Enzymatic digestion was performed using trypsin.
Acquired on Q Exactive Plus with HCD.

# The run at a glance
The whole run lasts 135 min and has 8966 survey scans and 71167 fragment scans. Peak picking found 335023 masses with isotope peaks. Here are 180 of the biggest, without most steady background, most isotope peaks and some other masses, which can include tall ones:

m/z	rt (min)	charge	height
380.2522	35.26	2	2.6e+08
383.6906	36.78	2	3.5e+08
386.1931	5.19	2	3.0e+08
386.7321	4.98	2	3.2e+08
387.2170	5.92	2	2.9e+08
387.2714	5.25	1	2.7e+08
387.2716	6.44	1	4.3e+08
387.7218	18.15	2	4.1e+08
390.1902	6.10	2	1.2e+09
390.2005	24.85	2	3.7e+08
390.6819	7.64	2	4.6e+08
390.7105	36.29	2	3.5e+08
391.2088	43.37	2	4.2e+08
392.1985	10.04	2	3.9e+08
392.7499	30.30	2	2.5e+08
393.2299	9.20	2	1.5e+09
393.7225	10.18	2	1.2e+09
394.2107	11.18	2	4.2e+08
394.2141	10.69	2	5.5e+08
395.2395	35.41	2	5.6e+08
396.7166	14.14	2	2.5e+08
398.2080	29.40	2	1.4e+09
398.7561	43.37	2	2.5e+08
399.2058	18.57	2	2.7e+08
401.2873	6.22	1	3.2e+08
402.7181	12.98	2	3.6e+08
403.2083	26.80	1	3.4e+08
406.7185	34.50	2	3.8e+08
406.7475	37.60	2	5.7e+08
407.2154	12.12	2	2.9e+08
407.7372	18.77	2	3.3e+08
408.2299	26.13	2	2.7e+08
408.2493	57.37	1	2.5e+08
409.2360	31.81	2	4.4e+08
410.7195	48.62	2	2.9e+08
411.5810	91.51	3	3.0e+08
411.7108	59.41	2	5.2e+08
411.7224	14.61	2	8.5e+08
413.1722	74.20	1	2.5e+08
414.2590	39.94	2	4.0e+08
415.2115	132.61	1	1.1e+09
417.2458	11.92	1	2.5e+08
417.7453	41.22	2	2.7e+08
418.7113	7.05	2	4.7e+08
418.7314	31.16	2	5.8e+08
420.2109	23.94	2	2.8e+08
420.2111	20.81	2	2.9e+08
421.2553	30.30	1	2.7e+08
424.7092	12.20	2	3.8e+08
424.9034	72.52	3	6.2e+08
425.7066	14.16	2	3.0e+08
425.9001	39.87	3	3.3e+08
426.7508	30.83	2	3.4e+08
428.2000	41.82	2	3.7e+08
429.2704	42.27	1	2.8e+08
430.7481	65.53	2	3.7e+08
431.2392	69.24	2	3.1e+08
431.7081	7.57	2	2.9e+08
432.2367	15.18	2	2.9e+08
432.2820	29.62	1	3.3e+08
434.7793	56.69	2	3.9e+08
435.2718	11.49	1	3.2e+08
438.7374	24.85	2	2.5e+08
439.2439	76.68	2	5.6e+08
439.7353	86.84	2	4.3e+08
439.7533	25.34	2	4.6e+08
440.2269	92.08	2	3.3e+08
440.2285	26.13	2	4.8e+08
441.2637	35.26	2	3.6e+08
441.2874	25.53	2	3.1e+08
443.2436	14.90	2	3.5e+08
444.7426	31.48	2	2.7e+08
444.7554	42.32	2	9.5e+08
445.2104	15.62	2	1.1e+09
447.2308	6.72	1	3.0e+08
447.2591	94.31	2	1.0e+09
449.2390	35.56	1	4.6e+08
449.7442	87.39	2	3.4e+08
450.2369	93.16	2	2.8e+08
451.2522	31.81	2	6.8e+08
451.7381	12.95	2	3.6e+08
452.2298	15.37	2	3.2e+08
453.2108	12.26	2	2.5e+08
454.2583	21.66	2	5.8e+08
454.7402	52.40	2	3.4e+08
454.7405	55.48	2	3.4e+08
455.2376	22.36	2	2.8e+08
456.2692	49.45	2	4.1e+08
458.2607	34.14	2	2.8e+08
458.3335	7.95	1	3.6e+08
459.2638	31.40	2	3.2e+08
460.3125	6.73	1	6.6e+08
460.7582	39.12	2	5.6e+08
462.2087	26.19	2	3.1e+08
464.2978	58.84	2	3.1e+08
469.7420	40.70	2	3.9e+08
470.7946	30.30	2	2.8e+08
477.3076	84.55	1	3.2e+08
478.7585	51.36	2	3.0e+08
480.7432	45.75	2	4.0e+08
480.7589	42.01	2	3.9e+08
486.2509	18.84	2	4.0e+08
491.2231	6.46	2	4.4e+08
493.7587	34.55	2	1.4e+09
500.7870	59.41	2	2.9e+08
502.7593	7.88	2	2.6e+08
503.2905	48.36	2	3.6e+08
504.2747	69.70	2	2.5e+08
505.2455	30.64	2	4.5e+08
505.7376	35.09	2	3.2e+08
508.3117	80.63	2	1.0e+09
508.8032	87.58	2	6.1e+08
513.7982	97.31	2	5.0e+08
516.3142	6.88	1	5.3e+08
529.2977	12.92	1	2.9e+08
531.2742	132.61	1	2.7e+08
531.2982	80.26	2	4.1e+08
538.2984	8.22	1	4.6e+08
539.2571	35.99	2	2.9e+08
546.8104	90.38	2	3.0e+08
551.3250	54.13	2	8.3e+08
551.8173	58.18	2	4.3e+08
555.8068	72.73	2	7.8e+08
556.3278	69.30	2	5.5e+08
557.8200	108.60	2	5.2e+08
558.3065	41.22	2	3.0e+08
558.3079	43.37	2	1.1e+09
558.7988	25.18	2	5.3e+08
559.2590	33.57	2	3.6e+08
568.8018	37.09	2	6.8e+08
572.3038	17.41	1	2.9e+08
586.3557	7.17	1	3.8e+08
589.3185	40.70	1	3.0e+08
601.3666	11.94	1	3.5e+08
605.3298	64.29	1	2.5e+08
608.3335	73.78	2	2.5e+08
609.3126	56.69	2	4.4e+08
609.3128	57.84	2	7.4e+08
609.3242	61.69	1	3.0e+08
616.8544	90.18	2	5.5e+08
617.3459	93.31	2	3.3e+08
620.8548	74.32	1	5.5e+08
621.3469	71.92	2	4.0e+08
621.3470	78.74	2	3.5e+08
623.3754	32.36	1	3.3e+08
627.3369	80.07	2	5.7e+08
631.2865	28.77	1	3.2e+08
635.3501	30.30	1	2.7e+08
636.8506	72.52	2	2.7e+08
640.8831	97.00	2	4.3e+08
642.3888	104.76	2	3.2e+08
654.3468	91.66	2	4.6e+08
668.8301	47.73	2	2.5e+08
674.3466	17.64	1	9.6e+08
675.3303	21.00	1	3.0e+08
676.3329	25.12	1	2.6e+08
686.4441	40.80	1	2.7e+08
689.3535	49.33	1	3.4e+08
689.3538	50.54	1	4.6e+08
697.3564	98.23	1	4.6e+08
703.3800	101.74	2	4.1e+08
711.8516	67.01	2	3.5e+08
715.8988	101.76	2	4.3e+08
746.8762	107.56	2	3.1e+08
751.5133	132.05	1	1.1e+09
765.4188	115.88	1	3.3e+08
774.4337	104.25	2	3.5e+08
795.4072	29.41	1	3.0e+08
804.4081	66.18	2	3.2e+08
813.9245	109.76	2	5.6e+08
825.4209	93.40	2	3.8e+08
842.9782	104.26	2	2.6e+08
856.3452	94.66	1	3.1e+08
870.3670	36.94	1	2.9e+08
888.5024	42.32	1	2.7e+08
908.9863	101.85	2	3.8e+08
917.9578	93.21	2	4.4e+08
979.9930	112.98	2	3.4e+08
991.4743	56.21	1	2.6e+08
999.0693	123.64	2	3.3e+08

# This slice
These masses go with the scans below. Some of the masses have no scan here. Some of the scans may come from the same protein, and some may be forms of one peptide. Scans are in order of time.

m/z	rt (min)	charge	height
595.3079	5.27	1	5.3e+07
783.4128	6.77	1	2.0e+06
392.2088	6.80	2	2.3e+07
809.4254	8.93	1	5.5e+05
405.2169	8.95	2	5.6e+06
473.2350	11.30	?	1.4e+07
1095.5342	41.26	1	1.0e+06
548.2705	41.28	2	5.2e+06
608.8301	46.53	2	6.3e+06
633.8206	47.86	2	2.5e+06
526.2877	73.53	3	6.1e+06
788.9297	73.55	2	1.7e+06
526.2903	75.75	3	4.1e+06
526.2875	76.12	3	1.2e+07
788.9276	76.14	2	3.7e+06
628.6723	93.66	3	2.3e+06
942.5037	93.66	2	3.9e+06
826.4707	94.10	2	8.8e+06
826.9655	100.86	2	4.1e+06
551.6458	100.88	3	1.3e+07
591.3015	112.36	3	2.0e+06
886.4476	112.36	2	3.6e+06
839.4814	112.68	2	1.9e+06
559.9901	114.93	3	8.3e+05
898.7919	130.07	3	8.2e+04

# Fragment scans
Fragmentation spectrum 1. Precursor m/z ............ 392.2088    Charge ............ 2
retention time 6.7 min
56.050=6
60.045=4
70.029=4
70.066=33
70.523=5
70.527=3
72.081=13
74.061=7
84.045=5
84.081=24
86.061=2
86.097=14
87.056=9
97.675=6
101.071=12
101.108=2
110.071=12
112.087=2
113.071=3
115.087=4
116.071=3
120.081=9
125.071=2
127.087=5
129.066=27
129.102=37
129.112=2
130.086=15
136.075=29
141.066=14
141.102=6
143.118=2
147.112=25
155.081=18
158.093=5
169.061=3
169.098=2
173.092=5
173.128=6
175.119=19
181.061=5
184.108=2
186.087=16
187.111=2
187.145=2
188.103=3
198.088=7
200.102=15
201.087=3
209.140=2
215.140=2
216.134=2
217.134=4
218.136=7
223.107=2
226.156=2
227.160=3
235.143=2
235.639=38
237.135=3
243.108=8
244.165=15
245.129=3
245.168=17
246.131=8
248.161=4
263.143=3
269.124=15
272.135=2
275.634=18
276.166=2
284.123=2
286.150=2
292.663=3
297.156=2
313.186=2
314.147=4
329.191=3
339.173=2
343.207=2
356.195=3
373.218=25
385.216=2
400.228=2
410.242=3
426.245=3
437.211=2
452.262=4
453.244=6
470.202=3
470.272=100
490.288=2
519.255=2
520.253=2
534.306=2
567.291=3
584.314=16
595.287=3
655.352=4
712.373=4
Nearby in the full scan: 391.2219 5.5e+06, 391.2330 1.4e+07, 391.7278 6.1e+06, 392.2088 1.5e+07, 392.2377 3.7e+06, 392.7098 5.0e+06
Fragment matches: y1 +R (175.119), y2 +T (276.166), y3 +P (373.218), y4 +P (470.272), y4++ (235.639), y5 +N (584.314), y5++ (292.663), y6 +A (655.352), y7 +G (712.373), b2 +AG (129.066), b3 +A (200.102), b4 +N (314.147), y1-NH3 (158.093), y3-NH3 (356.195), y4-H2O (452.262), y4-NH3 (453.244), y5-NH3 (567.291), a2 (101.071), a4 (286.150), GAN internal (243.108), P immonium (70.066), T immonium (74.061), N immonium (87.056), R-NH3 immonium (112.087), R immonium (129.112)
Sequences that fit:
1. AGANPPTR | 99%

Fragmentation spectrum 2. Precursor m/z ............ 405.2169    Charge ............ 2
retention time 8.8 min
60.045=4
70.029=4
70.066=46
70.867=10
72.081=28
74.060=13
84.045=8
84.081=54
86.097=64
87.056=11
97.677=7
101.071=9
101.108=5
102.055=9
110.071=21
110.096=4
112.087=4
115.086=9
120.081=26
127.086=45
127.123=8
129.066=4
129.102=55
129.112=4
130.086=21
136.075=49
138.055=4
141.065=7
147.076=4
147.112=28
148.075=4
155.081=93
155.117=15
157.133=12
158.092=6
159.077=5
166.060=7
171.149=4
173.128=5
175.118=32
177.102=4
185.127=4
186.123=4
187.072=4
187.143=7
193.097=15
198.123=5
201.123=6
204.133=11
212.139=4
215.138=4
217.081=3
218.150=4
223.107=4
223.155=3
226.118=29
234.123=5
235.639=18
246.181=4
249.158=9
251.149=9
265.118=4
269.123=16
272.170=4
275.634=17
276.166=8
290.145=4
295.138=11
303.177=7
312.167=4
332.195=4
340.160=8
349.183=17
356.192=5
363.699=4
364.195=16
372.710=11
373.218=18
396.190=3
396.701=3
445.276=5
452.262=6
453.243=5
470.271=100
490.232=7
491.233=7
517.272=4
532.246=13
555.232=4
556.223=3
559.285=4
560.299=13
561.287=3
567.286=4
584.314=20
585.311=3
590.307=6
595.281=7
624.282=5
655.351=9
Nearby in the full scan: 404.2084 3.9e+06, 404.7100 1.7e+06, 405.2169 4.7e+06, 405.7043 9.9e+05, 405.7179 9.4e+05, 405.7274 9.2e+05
Relative to scan 1, this peptide measures about 26.02 Da heavier. Shared peaks include that scan's y1, y2, y3, y4, y4++, y5 and y6. Shifted by that mass: scan 1's b2 to 155.081, b3 to 226.118, b4 to 340.160.
Fragment matches: y1 +R (175.118), y2 +T (276.166), y3 +P (373.218), y4 +P (470.271), y4++ (235.639), y5 +N (584.314), y6 +A (655.351), b2 +(+26)-AG (155.081), b3 +A (226.118), b4 +N (340.160), y1-NH3 (158.092), y3-NH3 (356.192), y4-H2O (452.262), y4-NH3 (453.243), y5-NH3 (567.286), a2 (127.086), a3 (198.123), a4 (312.167), precursor-NH3++ (396.701), P immonium (70.066), T immonium (74.060), N immonium (87.056), R-NH3 immonium (112.087), R immonium (129.112)
Sequences that fit:
1. (+26)-AGANPPTR | 85%
2. another sequence or form | 15%

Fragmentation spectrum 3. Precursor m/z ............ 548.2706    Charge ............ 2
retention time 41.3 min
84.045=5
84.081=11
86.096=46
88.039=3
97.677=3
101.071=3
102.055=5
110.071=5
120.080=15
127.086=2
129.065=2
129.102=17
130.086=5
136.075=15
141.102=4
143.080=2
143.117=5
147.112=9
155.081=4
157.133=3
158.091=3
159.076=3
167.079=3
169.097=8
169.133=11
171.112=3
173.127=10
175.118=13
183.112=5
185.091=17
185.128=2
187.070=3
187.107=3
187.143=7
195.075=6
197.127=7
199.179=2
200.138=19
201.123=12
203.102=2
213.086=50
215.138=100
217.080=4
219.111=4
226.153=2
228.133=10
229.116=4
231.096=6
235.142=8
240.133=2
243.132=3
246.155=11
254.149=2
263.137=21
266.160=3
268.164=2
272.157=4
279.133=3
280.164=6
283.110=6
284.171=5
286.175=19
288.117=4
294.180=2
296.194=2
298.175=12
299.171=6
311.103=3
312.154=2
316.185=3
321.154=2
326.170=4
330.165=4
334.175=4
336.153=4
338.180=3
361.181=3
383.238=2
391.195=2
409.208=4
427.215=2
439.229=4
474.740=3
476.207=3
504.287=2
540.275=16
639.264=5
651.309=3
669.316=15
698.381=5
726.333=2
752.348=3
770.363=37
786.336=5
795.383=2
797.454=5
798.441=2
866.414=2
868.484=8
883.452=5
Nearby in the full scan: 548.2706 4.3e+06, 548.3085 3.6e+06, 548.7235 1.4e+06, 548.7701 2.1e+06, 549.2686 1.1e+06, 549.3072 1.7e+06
Fragment matches: y1 +R (175.118), y2 +Y (338.180), y3 +T (439.229), y4 +T (540.275), y5 +E (669.316), y6 +T (770.363), y7 +L (883.452), b2 +(+26)-EG (213.086), b3 +L (326.170), b4 +T (427.215), y1-NH3 (158.091), y2-NH3 (321.154), y5-H2O (651.309), y6-H2O (752.348), y7-NH3 (866.414), b2-H2O (195.075), b4-H2O (409.208), a2 (185.091), a3 (298.175), GLT-H2O internal (254.149), GLT internal (272.157), E-H2O immonium (84.045), L/I immonium (86.096), E immonium (102.055), Y immonium (136.075)
Sequences that fit:
1. (+26)-EGLTETTYR | 85%
2. another sequence or form | 15%

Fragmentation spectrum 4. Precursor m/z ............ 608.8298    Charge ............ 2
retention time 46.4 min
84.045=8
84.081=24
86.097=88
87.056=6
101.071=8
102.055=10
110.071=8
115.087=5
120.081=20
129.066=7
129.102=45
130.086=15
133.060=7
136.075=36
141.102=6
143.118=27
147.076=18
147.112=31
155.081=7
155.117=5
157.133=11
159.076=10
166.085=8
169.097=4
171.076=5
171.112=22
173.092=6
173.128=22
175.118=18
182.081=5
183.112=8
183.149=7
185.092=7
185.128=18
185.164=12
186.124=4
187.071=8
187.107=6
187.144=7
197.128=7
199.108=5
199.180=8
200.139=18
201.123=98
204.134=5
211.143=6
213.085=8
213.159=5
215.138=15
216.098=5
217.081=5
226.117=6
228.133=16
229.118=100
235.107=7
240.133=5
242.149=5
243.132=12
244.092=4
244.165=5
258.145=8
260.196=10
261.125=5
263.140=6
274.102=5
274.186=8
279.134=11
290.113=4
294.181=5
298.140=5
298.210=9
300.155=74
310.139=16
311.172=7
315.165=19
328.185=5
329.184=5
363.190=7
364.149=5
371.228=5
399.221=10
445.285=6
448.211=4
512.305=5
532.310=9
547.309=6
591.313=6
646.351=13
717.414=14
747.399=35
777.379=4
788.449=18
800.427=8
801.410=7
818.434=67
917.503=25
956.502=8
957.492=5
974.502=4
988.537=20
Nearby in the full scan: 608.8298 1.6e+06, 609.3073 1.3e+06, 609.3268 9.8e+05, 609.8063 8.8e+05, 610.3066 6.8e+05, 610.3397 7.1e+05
Fragment matches: y1 +K (147.112), y2 +I (260.196), y5 +SGQ (532.310), y6 +N (646.351), y7 +T (747.399), y8 +A (818.434), y9 +V (917.503), y10 +A (988.537), b2 +DL (229.118), b3 +A (300.155), b4 +V (399.221), y1-H2O (129.102), y1-NH3 (130.086), y3-NH3 (371.228), y6-NH3++ (315.165), y8-H2O (800.427), y8-NH3 (801.410), a2 (201.123), AV-CO internal (143.118), AT-H2O internal (155.081), LA-CO internal (157.133), AV internal (171.112), AT internal (173.092), LA internal (185.128), TN internal (216.098), QI internal (242.149), Q-NH3 immonium (84.045), K-NH3 immonium (84.081), L/I immonium (86.097), N immonium (87.056), Q immonium (101.071)
Sequences that fit:
1. DLAVATNSGQIK | 99%

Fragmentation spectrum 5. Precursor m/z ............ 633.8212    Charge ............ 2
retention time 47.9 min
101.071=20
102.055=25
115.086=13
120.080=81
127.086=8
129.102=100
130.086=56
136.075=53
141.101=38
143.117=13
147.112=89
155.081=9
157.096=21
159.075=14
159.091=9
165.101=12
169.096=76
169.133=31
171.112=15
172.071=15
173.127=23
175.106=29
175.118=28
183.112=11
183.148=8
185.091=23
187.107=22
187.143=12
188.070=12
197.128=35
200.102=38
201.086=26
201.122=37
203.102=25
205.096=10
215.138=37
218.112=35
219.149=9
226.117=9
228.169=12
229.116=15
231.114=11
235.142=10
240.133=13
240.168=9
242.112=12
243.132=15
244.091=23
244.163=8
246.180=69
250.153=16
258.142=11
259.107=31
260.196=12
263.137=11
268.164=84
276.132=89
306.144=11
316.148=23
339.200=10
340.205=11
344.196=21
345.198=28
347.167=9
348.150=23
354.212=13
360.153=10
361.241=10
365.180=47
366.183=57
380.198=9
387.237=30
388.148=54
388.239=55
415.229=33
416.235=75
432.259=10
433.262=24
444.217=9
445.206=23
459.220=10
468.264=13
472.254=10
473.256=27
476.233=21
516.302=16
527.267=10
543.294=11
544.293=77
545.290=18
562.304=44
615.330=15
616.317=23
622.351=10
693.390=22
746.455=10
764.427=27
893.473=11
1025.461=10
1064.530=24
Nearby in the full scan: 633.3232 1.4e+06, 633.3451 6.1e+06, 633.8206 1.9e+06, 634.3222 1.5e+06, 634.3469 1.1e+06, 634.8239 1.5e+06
Fragment matches: y1 +K (147.112), y2 +I (260.196), y3 +T (361.241), y5 +NF (622.351), y6 +A (693.390), y7 +A (764.427), y8 +E (893.473), y10 +GN (1064.530), b2 +TT (203.102), y1-H2O (129.102), y1-NH3 (130.086), b2-H2O (185.091), b3-H2O (242.112), a2 (175.106), E immonium (102.055), F immonium (120.080)
Sequences that fit:
1. TTGNEAANFTIK | 99%

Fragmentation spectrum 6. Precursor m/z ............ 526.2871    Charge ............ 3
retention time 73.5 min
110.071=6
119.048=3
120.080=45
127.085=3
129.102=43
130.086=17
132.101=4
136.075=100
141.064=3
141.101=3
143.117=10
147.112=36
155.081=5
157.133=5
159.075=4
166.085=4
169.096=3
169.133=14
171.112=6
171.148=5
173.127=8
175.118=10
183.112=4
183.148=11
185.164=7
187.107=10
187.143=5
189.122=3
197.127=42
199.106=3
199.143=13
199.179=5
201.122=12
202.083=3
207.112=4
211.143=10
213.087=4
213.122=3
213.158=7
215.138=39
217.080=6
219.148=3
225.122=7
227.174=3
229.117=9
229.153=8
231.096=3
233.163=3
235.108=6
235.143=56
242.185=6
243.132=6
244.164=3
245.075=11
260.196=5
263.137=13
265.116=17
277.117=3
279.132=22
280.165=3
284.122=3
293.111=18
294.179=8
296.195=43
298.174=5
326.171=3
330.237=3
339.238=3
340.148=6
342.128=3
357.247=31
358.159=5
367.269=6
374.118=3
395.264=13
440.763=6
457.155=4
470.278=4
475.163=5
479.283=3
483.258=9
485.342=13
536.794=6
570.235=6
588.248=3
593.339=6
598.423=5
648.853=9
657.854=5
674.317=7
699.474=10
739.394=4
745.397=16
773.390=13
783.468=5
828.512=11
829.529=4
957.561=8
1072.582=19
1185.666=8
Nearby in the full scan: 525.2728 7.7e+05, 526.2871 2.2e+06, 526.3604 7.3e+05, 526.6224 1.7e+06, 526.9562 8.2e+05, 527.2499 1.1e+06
Fragment matches: y1 +K (147.112), y2 +L (260.196), y3 +P (357.247), y4 +K (485.342), y5 +L (598.423), y6 +T (699.474), y7 +E (828.512), y8 +E (957.561), y8++ (479.283), y9 +D (1072.582), y9++ (536.794), y10 +L (1185.666), y10++ (593.339), y11++ +E (657.854), y12++ +Y (739.394), b2 +VY (263.137), y1-H2O (129.102), y1-NH3 (130.086), y2-H2O (242.185), y3-H2O (339.238), y8-H2O++ (470.278), y11-H2O++ (648.853), a2 (235.143), ELD-H2O internal (340.148), ELD internal (358.159), DEE internal (374.118), DEET internal (475.163), Y immonium (136.075)
Sequences that fit:
1. VYELDEETLKPLK | 99%

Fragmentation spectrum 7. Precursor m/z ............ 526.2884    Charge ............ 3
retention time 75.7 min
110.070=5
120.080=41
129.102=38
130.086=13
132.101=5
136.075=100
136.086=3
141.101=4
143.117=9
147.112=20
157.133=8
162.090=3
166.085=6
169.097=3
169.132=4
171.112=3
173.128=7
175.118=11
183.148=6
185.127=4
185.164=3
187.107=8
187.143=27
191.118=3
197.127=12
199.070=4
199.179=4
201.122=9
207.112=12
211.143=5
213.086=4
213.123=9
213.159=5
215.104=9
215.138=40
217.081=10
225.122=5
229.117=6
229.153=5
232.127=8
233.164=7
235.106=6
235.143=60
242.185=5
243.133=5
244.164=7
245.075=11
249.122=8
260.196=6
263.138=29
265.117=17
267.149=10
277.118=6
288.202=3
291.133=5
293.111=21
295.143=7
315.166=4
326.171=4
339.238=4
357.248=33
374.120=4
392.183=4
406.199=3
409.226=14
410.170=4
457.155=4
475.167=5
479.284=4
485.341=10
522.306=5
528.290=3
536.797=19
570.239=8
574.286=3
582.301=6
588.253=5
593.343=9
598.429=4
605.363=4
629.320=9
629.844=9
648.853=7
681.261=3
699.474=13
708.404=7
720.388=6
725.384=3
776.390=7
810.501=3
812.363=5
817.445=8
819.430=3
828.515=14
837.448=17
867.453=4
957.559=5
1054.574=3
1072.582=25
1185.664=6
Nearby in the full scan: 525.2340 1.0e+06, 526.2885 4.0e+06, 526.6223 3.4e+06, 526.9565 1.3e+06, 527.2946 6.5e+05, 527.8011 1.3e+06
The same precursor as scan 6, but 2 min later. Recurring here: scan 6's y6, y7, y8, y8++, y9, y9++, y10 and y10++.
Fragment matches: y1 +K (147.112), y2 +L (260.196), y3 +P (357.248), y4 +K (485.341), y5 +L (598.429), y6 +T (699.474), y7 +E (828.515), y8 +E (957.559), y8++ (479.284), y9 +D (1072.582), y9++ (536.797), y10 +L (1185.664), y10++ (593.343), b2 +VY (263.138), b3 +E (392.183), y1-H2O (129.102), y1-NH3 (130.086), y2-H2O (242.185), y3-H2O (339.238), y7-H2O (810.501), y9-H2O (1054.574), y9-NH3++ (528.290), y11-H2O++ (648.853), a2 (235.143), DEE internal (374.120), YEL internal (406.199), DEET internal (475.167), Y immonium (136.075)
Sequences that fit:
1. VYELDEETLKPLK | 99%

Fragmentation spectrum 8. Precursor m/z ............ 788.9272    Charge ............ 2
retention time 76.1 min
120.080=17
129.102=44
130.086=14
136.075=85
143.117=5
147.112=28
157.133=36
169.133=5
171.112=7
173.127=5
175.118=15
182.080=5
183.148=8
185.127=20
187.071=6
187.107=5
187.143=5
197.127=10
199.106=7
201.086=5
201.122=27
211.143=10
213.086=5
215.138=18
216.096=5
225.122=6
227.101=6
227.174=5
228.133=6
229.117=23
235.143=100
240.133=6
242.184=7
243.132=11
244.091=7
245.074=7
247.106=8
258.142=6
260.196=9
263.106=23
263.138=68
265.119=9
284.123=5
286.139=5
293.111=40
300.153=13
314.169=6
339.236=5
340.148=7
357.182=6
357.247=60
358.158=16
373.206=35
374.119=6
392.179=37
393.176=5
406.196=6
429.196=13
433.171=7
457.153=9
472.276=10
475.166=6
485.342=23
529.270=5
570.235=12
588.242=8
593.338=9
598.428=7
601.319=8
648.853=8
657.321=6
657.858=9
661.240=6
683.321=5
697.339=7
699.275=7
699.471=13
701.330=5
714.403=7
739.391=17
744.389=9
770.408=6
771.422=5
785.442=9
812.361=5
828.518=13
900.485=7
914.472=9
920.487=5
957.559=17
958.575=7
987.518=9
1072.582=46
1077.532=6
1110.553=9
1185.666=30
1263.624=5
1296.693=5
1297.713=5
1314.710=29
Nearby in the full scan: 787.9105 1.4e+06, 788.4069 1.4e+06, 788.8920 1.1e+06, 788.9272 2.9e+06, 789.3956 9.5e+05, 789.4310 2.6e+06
Same neutral mass as scan 6, in a different charge state, but 3 min later. Recurring here: scan 6's y6, y7, y8, y9, y10, y10++, y11++ and y12++.
Fragment matches: y1 +K (147.112), y2 +L (260.196), y3 +P (357.247), y4 +K (485.342), y5 +L (598.428), y6 +T (699.471), y7 +E (828.518), y8 +E (957.559), y9 +D (1072.582), y10 +L (1185.666), y10++ (593.338), y11 +E (1314.710), y11++ (657.858), y12++ +Y (739.391), b2 +VY (263.138), b3 +E (392.179), y1-H2O (129.102), y1-NH3 (130.086), y2-H2O (242.184), y3-H2O (339.236), y11-H2O (1296.693), y11-H2O++ (648.853), a2 (235.143), PL-CO internal (183.148), TL-CO internal (187.143), TL-H2O internal (197.127), LD-CO internal (201.122), PL internal (211.143), TL internal (215.138), EL-H2O internal (225.122), LD internal (229.117), EL internal (243.132), DE internal (245.074), YE-CO internal (265.119), YE internal (293.111), ELD-H2O internal (340.148), ELD internal (358.158), DEE internal (374.119), YEL internal (406.196), ETLK internal (472.276), DEET internal (475.166), Y immonium (136.075)
Sequences that fit:
1. VYELDEETLKPLK | 99%

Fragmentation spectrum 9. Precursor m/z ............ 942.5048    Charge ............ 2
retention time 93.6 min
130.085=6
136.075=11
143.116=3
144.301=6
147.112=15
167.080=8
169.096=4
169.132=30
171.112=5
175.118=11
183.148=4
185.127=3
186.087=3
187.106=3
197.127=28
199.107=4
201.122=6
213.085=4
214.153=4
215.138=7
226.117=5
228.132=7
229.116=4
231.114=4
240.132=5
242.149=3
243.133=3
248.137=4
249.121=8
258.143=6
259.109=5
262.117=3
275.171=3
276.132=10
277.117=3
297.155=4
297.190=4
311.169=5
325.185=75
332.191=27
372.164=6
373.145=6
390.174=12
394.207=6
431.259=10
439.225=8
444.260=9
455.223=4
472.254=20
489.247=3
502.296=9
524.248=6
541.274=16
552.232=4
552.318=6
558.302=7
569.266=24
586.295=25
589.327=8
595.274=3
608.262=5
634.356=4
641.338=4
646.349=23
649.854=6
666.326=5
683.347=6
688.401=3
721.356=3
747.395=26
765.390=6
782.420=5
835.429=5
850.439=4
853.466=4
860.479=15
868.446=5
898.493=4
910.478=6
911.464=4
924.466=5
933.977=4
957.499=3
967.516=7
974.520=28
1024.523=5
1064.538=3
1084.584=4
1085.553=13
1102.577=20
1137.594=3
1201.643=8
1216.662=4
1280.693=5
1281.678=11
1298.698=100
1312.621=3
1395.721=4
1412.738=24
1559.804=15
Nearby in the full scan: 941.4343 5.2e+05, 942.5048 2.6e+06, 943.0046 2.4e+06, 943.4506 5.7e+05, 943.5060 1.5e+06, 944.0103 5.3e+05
Fragment matches: y1 +K (147.112), y2 +Q (275.171), y3 +G (332.191), y4 +V (431.259), y5 +A (502.296), y6 +S (589.327), y7 +G (646.349), y8 +T (747.395), y9 +L (860.479), y10 +N (974.520), y11 +Q (1102.577), y12 +V (1201.643), y13 +P (1298.698), y13++ (649.854), y14 +N (1412.738), y15 +F (1559.804), b2 +PV (197.127), b3 +Q (325.185), b4 +F (472.254), b5 +N (586.295), b6 +P (683.347), b7 +V (782.420), b8 +Q (910.478), b9 +N (1024.523), b10 +L (1137.594), y1-NH3 (130.085), y2-NH3 (258.143), y10-NH3 (957.499), y11-NH3 (1085.553), y13-H2O (1280.693), y13-NH3 (1281.678), y13-NH3++ (641.338), y14-NH3 (1395.721), y16-H2O++ (835.429), b4-NH3 (455.223), b5-NH3 (569.266), b6-NH3 (666.326), b7-NH3 (765.390), a2 (169.132), a3 (297.190), a4 (444.260), a5 (558.302), precursor-NH3++ (933.977), AV-CO internal (143.116), AV internal (171.112), GQ internal (186.087), LT internal (215.138), VQ internal (228.132), QF-CO internal (248.137), FN internal (262.117), QF internal (276.132), NPV internal (311.169), QFN internal (390.174), NPVQ internal (439.225)
Sequences that fit:
1. PVQFNPVQNLTGSAVGQK | 99%

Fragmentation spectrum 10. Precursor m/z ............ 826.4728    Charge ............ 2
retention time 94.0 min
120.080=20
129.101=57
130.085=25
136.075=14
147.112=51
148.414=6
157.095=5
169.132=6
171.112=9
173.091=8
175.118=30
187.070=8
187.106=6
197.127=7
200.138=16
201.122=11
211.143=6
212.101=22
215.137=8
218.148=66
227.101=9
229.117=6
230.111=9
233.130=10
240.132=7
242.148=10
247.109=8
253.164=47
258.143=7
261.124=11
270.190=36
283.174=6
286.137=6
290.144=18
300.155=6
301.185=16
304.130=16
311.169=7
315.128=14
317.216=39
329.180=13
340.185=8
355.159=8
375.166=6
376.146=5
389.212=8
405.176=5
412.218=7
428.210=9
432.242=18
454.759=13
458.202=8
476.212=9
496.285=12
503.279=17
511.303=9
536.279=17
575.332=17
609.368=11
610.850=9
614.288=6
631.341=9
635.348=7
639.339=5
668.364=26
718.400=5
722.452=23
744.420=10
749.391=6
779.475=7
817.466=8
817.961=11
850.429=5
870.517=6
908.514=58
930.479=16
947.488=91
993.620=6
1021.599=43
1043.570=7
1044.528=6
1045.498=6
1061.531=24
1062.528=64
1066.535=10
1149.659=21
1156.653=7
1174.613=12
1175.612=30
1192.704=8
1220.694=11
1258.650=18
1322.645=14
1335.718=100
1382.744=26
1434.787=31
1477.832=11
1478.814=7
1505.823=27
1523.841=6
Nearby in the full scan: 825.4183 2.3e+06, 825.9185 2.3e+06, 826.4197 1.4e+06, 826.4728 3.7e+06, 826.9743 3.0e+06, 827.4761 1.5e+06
Fragment matches: y1 +K (147.112), y2 +A (218.148), y3 +V (317.216), y4 +D (432.242), y5 +A (503.279), y6 +Q (631.341), y7 +I (744.420), y9 +GE (930.479), y10 +L (1043.570), y11 +L (1156.653), y13 +PE (1382.744), b2 +LR (270.190), b4 +PE (496.285), b5 +L (609.368), b6 +L (722.452), b7 +G (779.475), b8 +E (908.514), b8++ (454.759), b9 +I (1021.599), b9++ (511.303), b10 +Q (1149.659), b10++ (575.332), b11 +A (1220.694), b11++ (610.850), b12 +D (1335.718), b12++ (668.364), b13 +V (1434.787), b14 +A (1505.823), y1-H2O (129.101), y1-NH3 (130.085), y2-H2O (200.138), y2-NH3 (201.122), b2-NH3 (253.164), a11 (1192.704), a14 (1477.832), precursor-H2O++ (817.466), precursor-NH3++ (817.961), LG internal (171.112), GE internal (187.070), PE internal (227.101), IQ internal (242.148), ADV internal (286.137), LGE internal (300.155), QAD internal (315.128), PEL internal (340.185), GEIQ internal (428.210)
Sequences that fit:
1. LRPELLGEIQADVAK | 99%

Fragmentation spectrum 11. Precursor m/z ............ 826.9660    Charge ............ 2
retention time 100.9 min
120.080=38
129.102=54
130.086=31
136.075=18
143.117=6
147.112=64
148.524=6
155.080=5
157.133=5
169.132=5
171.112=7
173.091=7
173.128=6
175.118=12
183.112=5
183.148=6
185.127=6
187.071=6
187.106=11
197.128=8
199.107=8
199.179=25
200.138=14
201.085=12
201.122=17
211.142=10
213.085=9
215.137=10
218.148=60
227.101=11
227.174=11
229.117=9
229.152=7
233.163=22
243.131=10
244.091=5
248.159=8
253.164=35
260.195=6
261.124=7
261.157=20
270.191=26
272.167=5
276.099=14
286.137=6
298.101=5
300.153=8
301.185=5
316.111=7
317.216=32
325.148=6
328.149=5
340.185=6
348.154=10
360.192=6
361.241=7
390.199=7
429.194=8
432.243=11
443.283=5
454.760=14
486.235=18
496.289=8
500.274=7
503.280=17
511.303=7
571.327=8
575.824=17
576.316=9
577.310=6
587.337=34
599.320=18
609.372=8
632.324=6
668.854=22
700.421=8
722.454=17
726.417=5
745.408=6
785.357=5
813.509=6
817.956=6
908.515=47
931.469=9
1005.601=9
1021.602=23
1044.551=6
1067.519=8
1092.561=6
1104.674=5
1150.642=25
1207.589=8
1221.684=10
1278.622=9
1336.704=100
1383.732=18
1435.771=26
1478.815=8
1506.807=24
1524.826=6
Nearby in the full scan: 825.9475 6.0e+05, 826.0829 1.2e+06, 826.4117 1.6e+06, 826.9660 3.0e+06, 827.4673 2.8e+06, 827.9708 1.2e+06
Compared with scan 10, the neutral mass is about 0.99 Da heavier. Recurring here: that scan's b8++, b9, b9++, y1, y2, y3, y4 and y5. Shifted by that mass, divided by the ion's charge: that scan's b10 to 1150.642, b10++ to 575.824, b11 to 1221.684, b12 to 1336.704, b12++ to 668.854.
Fragment matches: y1 +K (147.112), y2 +A (218.148), y3 +V (317.216), y4 +D (432.243), y5 +A (503.280), y6 +Q(deam) (632.324), y7 +I (745.408), y9 +GE (931.469), y10 +L (1044.551), y13 +PEL (1383.732), b2 +LR (270.191), b4 +PE (496.289), b5 +L (609.372), b6 +L (722.454), b8 +GE (908.515), b8++ (454.760), b9 +I (1021.602), b9++ (511.303), b10 +Q(deam) (1150.642), b10++ (575.824), b11 +A (1221.684), b12 +D (1336.704), b12++ (668.854), b13 +V (1435.771), b14 +A (1506.807), y1-H2O (129.102), y1-NH3 (130.086), y2-H2O (200.138), y2-NH3 (201.122), b2-NH3 (253.164), a14 (1478.815), precursor-H2O++ (817.956), LG-CO internal (143.117), LG internal (171.112), Q(deam)A-CO internal (173.091), GE internal (187.071), PE-CO internal (199.107), LL-CO internal (199.179), Q(deam)A internal (201.085), EL-CO internal (215.137), PE internal (227.101), LL internal (227.174), EL internal (243.131), ADV internal (286.137), LGE internal (300.153), Q(deam)AD internal (316.111), PEL internal (340.185), GEIQ(deam) internal (429.194)
Sequences that fit:
1. LRPELLGEIQ(deam)ADVAK | 99%

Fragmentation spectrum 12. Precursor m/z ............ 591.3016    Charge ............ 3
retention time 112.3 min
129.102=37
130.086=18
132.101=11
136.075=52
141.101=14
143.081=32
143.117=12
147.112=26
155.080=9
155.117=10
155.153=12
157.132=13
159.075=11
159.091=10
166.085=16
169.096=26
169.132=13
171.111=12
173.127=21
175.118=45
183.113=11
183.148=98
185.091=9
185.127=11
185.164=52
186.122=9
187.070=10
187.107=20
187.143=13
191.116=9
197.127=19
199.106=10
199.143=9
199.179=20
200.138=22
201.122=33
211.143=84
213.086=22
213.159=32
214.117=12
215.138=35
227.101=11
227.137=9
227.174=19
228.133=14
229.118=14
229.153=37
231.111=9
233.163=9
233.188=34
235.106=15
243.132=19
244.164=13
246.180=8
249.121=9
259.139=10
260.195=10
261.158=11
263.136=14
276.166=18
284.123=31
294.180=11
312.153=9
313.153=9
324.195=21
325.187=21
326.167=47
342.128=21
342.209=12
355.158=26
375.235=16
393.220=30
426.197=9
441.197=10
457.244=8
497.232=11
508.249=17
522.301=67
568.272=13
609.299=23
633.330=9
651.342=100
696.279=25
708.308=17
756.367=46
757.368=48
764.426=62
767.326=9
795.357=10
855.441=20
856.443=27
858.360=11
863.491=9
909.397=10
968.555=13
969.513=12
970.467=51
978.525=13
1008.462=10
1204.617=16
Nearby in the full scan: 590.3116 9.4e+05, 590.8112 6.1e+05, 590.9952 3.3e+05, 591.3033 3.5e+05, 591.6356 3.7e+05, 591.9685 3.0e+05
Fragment matches: y1 +R (175.118), y2 +T (276.166), y3 +V (375.235), y4 +F (522.301), y5 +E (651.342), y6 +I (764.426), y7 +V (863.491), y8 +D (978.525), y10 +PE (1204.617), b2 +AA (143.081), b3 +A (214.117), b6 +PAN(deam) (497.232), b7 +A (568.272), b10 +PED (909.397), b11 +V (1008.462), y2-NH3 (259.139), y5-H2O (633.330), a3 (186.122), PAN(deam) internal (284.123), PED internal (342.128), APAN(deam) internal (355.158), PEDV internal (441.197)
Sequences that fit:
1. AAAPAN(deam)APEDVIEFVTR | 90%

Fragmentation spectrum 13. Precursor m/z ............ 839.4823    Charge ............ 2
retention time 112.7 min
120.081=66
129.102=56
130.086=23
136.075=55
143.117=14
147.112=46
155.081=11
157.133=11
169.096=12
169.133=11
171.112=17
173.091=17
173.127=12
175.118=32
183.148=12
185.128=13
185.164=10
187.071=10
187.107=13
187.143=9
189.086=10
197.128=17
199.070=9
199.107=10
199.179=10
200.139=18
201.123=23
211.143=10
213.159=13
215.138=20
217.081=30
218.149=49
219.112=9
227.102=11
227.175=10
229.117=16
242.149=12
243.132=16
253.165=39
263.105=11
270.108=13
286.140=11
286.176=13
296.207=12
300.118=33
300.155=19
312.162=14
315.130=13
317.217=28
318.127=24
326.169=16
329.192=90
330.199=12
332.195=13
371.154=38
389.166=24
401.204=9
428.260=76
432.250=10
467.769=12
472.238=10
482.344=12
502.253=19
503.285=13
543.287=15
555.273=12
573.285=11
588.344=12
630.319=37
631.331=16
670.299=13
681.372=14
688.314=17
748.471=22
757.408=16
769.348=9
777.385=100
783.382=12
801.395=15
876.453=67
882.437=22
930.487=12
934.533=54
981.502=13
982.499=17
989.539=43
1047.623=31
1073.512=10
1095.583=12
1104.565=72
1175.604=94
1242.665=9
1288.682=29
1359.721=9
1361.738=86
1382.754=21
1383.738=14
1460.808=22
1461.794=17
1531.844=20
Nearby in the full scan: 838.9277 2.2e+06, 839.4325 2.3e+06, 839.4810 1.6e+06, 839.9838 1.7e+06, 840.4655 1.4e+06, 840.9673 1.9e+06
Fragment matches: y1 +K (147.112), y2 +A (218.149), y3 +V (317.217), y4 +D (432.250), y5 +A (503.285), y6 +Q (631.331), y9 +GEI (930.487), y13 (1382.754), b2 +(+26)-LR (296.207), b6 (748.471), b8 +GE (934.533), b8++ (467.769), b9 +I (1047.623), b10++ +Q (588.344), b12 +AD (1361.738), b12++ (681.372), b13 +V (1460.808), b14 +A (1531.844), y1-H2O (129.102), y1-NH3 (130.086), y2-H2O (200.139), y2-NH3 (201.123), ADV internal (286.140), LGE internal (300.155), QAD internal (315.130)
Sequences that fit:
1. (+26)-LRPELLGEIQADVAK | 45%
2. another sequence or form | 55%

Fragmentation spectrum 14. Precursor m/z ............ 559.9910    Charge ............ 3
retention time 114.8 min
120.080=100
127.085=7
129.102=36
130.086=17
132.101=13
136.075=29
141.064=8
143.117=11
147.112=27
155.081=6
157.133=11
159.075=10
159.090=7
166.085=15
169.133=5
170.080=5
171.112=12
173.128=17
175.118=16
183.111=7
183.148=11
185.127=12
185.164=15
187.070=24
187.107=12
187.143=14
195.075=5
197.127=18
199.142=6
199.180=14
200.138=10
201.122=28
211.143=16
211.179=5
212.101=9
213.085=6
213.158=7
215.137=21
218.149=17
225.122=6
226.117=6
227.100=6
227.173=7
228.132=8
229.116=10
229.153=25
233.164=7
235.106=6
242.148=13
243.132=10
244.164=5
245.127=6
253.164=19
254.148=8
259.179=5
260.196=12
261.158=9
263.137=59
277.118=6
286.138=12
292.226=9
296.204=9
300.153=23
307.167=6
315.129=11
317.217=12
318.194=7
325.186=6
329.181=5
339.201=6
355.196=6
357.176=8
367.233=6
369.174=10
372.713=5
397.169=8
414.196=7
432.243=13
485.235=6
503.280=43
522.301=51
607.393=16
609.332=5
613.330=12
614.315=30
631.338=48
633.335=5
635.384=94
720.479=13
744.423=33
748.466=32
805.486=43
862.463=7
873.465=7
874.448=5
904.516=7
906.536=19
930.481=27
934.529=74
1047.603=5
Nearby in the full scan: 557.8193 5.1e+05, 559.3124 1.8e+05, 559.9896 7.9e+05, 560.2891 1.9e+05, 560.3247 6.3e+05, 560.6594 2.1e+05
Compared with scan 10, this peptide measures about 26.02 Da heavier. Shared peaks include scan 10's y1, y2, y3, y4, y5, y6, y7 and y9. Moved by the same mass: that scan's b2 to 296.204, b4 to 522.301, b5 to 635.384, b6 to 748.466, b7 to 805.486.
Fragment matches: y1 +K (147.112), y2 +A (218.149), y3 +V (317.217), y4 +D (432.243), y5 +A (503.280), y6 +Q (631.338), y7 +I (744.423), y7++ (372.713), y8 +E (873.465), y9 +G (930.481), b2 +(+26)-LR (296.204), b4 +PE (522.301), b5 +L (635.384), b5++ (318.194), b6 +L (748.466), b7 +G (805.486), b8 +E (934.529), b9 +I (1047.603), y1-H2O (129.102), y1-NH3 (130.086), y2-H2O (200.138), y2-NH3 (201.122), y6-H2O (613.330), y6-NH3 (614.315), y6-H2O++ (307.167), a5 (607.393), a8 (906.536), LG-CO internal (143.117), GE-CO internal (159.075), LG internal (171.112), GE internal (187.070), LL-CO internal (199.180), EL-CO internal (215.137), EL-H2O internal (225.122), PE internal (227.100), LL internal (227.173), IQ internal (242.148), EL internal (243.132), ADV internal (286.138), LGE internal (300.153), QAD internal (315.129), ADVA internal (357.176), QADV internal (414.196)
Sequences that fit:
1. (+26)-LRPELLGEIQADVAK | 70%
2. another sequence or form | 30%

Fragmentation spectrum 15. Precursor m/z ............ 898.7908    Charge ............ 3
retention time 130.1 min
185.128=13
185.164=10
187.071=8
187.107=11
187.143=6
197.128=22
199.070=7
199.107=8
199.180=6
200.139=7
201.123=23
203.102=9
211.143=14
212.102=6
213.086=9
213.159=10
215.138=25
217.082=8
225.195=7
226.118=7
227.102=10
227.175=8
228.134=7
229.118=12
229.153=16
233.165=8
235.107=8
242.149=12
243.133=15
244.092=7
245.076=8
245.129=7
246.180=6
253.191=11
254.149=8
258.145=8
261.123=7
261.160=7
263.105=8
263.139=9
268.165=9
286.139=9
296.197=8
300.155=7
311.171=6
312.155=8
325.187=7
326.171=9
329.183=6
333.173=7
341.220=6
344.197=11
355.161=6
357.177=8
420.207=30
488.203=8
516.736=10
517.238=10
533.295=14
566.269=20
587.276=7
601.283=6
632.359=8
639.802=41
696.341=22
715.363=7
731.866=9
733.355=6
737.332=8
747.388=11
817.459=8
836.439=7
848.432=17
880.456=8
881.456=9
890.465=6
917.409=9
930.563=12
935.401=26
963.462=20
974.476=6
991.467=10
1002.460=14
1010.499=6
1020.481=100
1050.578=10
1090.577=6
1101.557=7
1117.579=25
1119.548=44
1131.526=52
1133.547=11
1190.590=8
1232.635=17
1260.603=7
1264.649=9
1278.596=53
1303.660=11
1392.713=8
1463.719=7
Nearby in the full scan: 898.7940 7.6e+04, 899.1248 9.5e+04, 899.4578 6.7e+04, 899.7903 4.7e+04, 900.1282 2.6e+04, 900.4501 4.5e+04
Fragment matches: y3 +GEK (333.173), y4 +S (420.207), y5 +I (533.295), y6 +V (632.359), y7 +D (747.388), y8 +T (848.432), y9 +D (963.462), y10 +G (1020.481), y11 +V (1119.548), y12 +L (1232.635), y13 +A (1303.660), b10 (935.401), b12 +PV (1131.526), b13 +F (1278.596), y2-H2O (258.145), y10-H2O (1002.460), GLA internal (242.149), APV internal (268.165), DGL internal (286.139), ALVG internal (341.220), PVF internal (344.197), DGLA internal (357.177)
Sequences that fit:
1. YN(deam)DGLAASAAPVFLALVGDTDVISGEK | 90%

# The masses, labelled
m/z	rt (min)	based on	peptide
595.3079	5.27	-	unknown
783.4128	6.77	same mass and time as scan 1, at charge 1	AGANPPTR
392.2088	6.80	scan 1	AGANPPTR
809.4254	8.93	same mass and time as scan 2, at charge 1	(+26)-AGANPPTR
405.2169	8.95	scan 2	(+26)-AGANPPTR
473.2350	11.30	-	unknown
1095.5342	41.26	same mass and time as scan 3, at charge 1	(+26)-EGLTETTYR
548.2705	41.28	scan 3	(+26)-EGLTETTYR
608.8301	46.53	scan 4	DLAVATNSGQIK
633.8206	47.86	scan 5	TTGNEAANFTIK
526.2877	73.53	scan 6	VYELDEETLKPLK
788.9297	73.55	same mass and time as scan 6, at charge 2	VYELDEETLKPLK
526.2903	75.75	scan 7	VYELDEETLKPLK
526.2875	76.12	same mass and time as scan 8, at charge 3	VYELDEETLKPLK
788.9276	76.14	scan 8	VYELDEETLKPLK
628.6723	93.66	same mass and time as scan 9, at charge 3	PVQFNPVQNLTGSAVGQK
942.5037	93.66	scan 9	PVQFNPVQNLTGSAVGQK
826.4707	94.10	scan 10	LRPELLGEIQADVAK
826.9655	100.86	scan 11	LRPELLGEIQ(deam)ADVAK
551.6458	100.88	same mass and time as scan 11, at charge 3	LRPELLGEIQ(deam)ADVAK
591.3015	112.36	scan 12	AAAPAN(deam)APEDVIEFVTR
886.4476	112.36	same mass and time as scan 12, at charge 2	AAAPAN(deam)APEDVIEFVTR
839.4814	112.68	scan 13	(+26)-LRPELLGEIQADVAK (only a guess)
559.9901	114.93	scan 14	(+26)-LRPELLGEIQADVAK (uncertain)
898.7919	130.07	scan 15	YN(deam)DGLAASAAPVFLALVGDTDVISGEK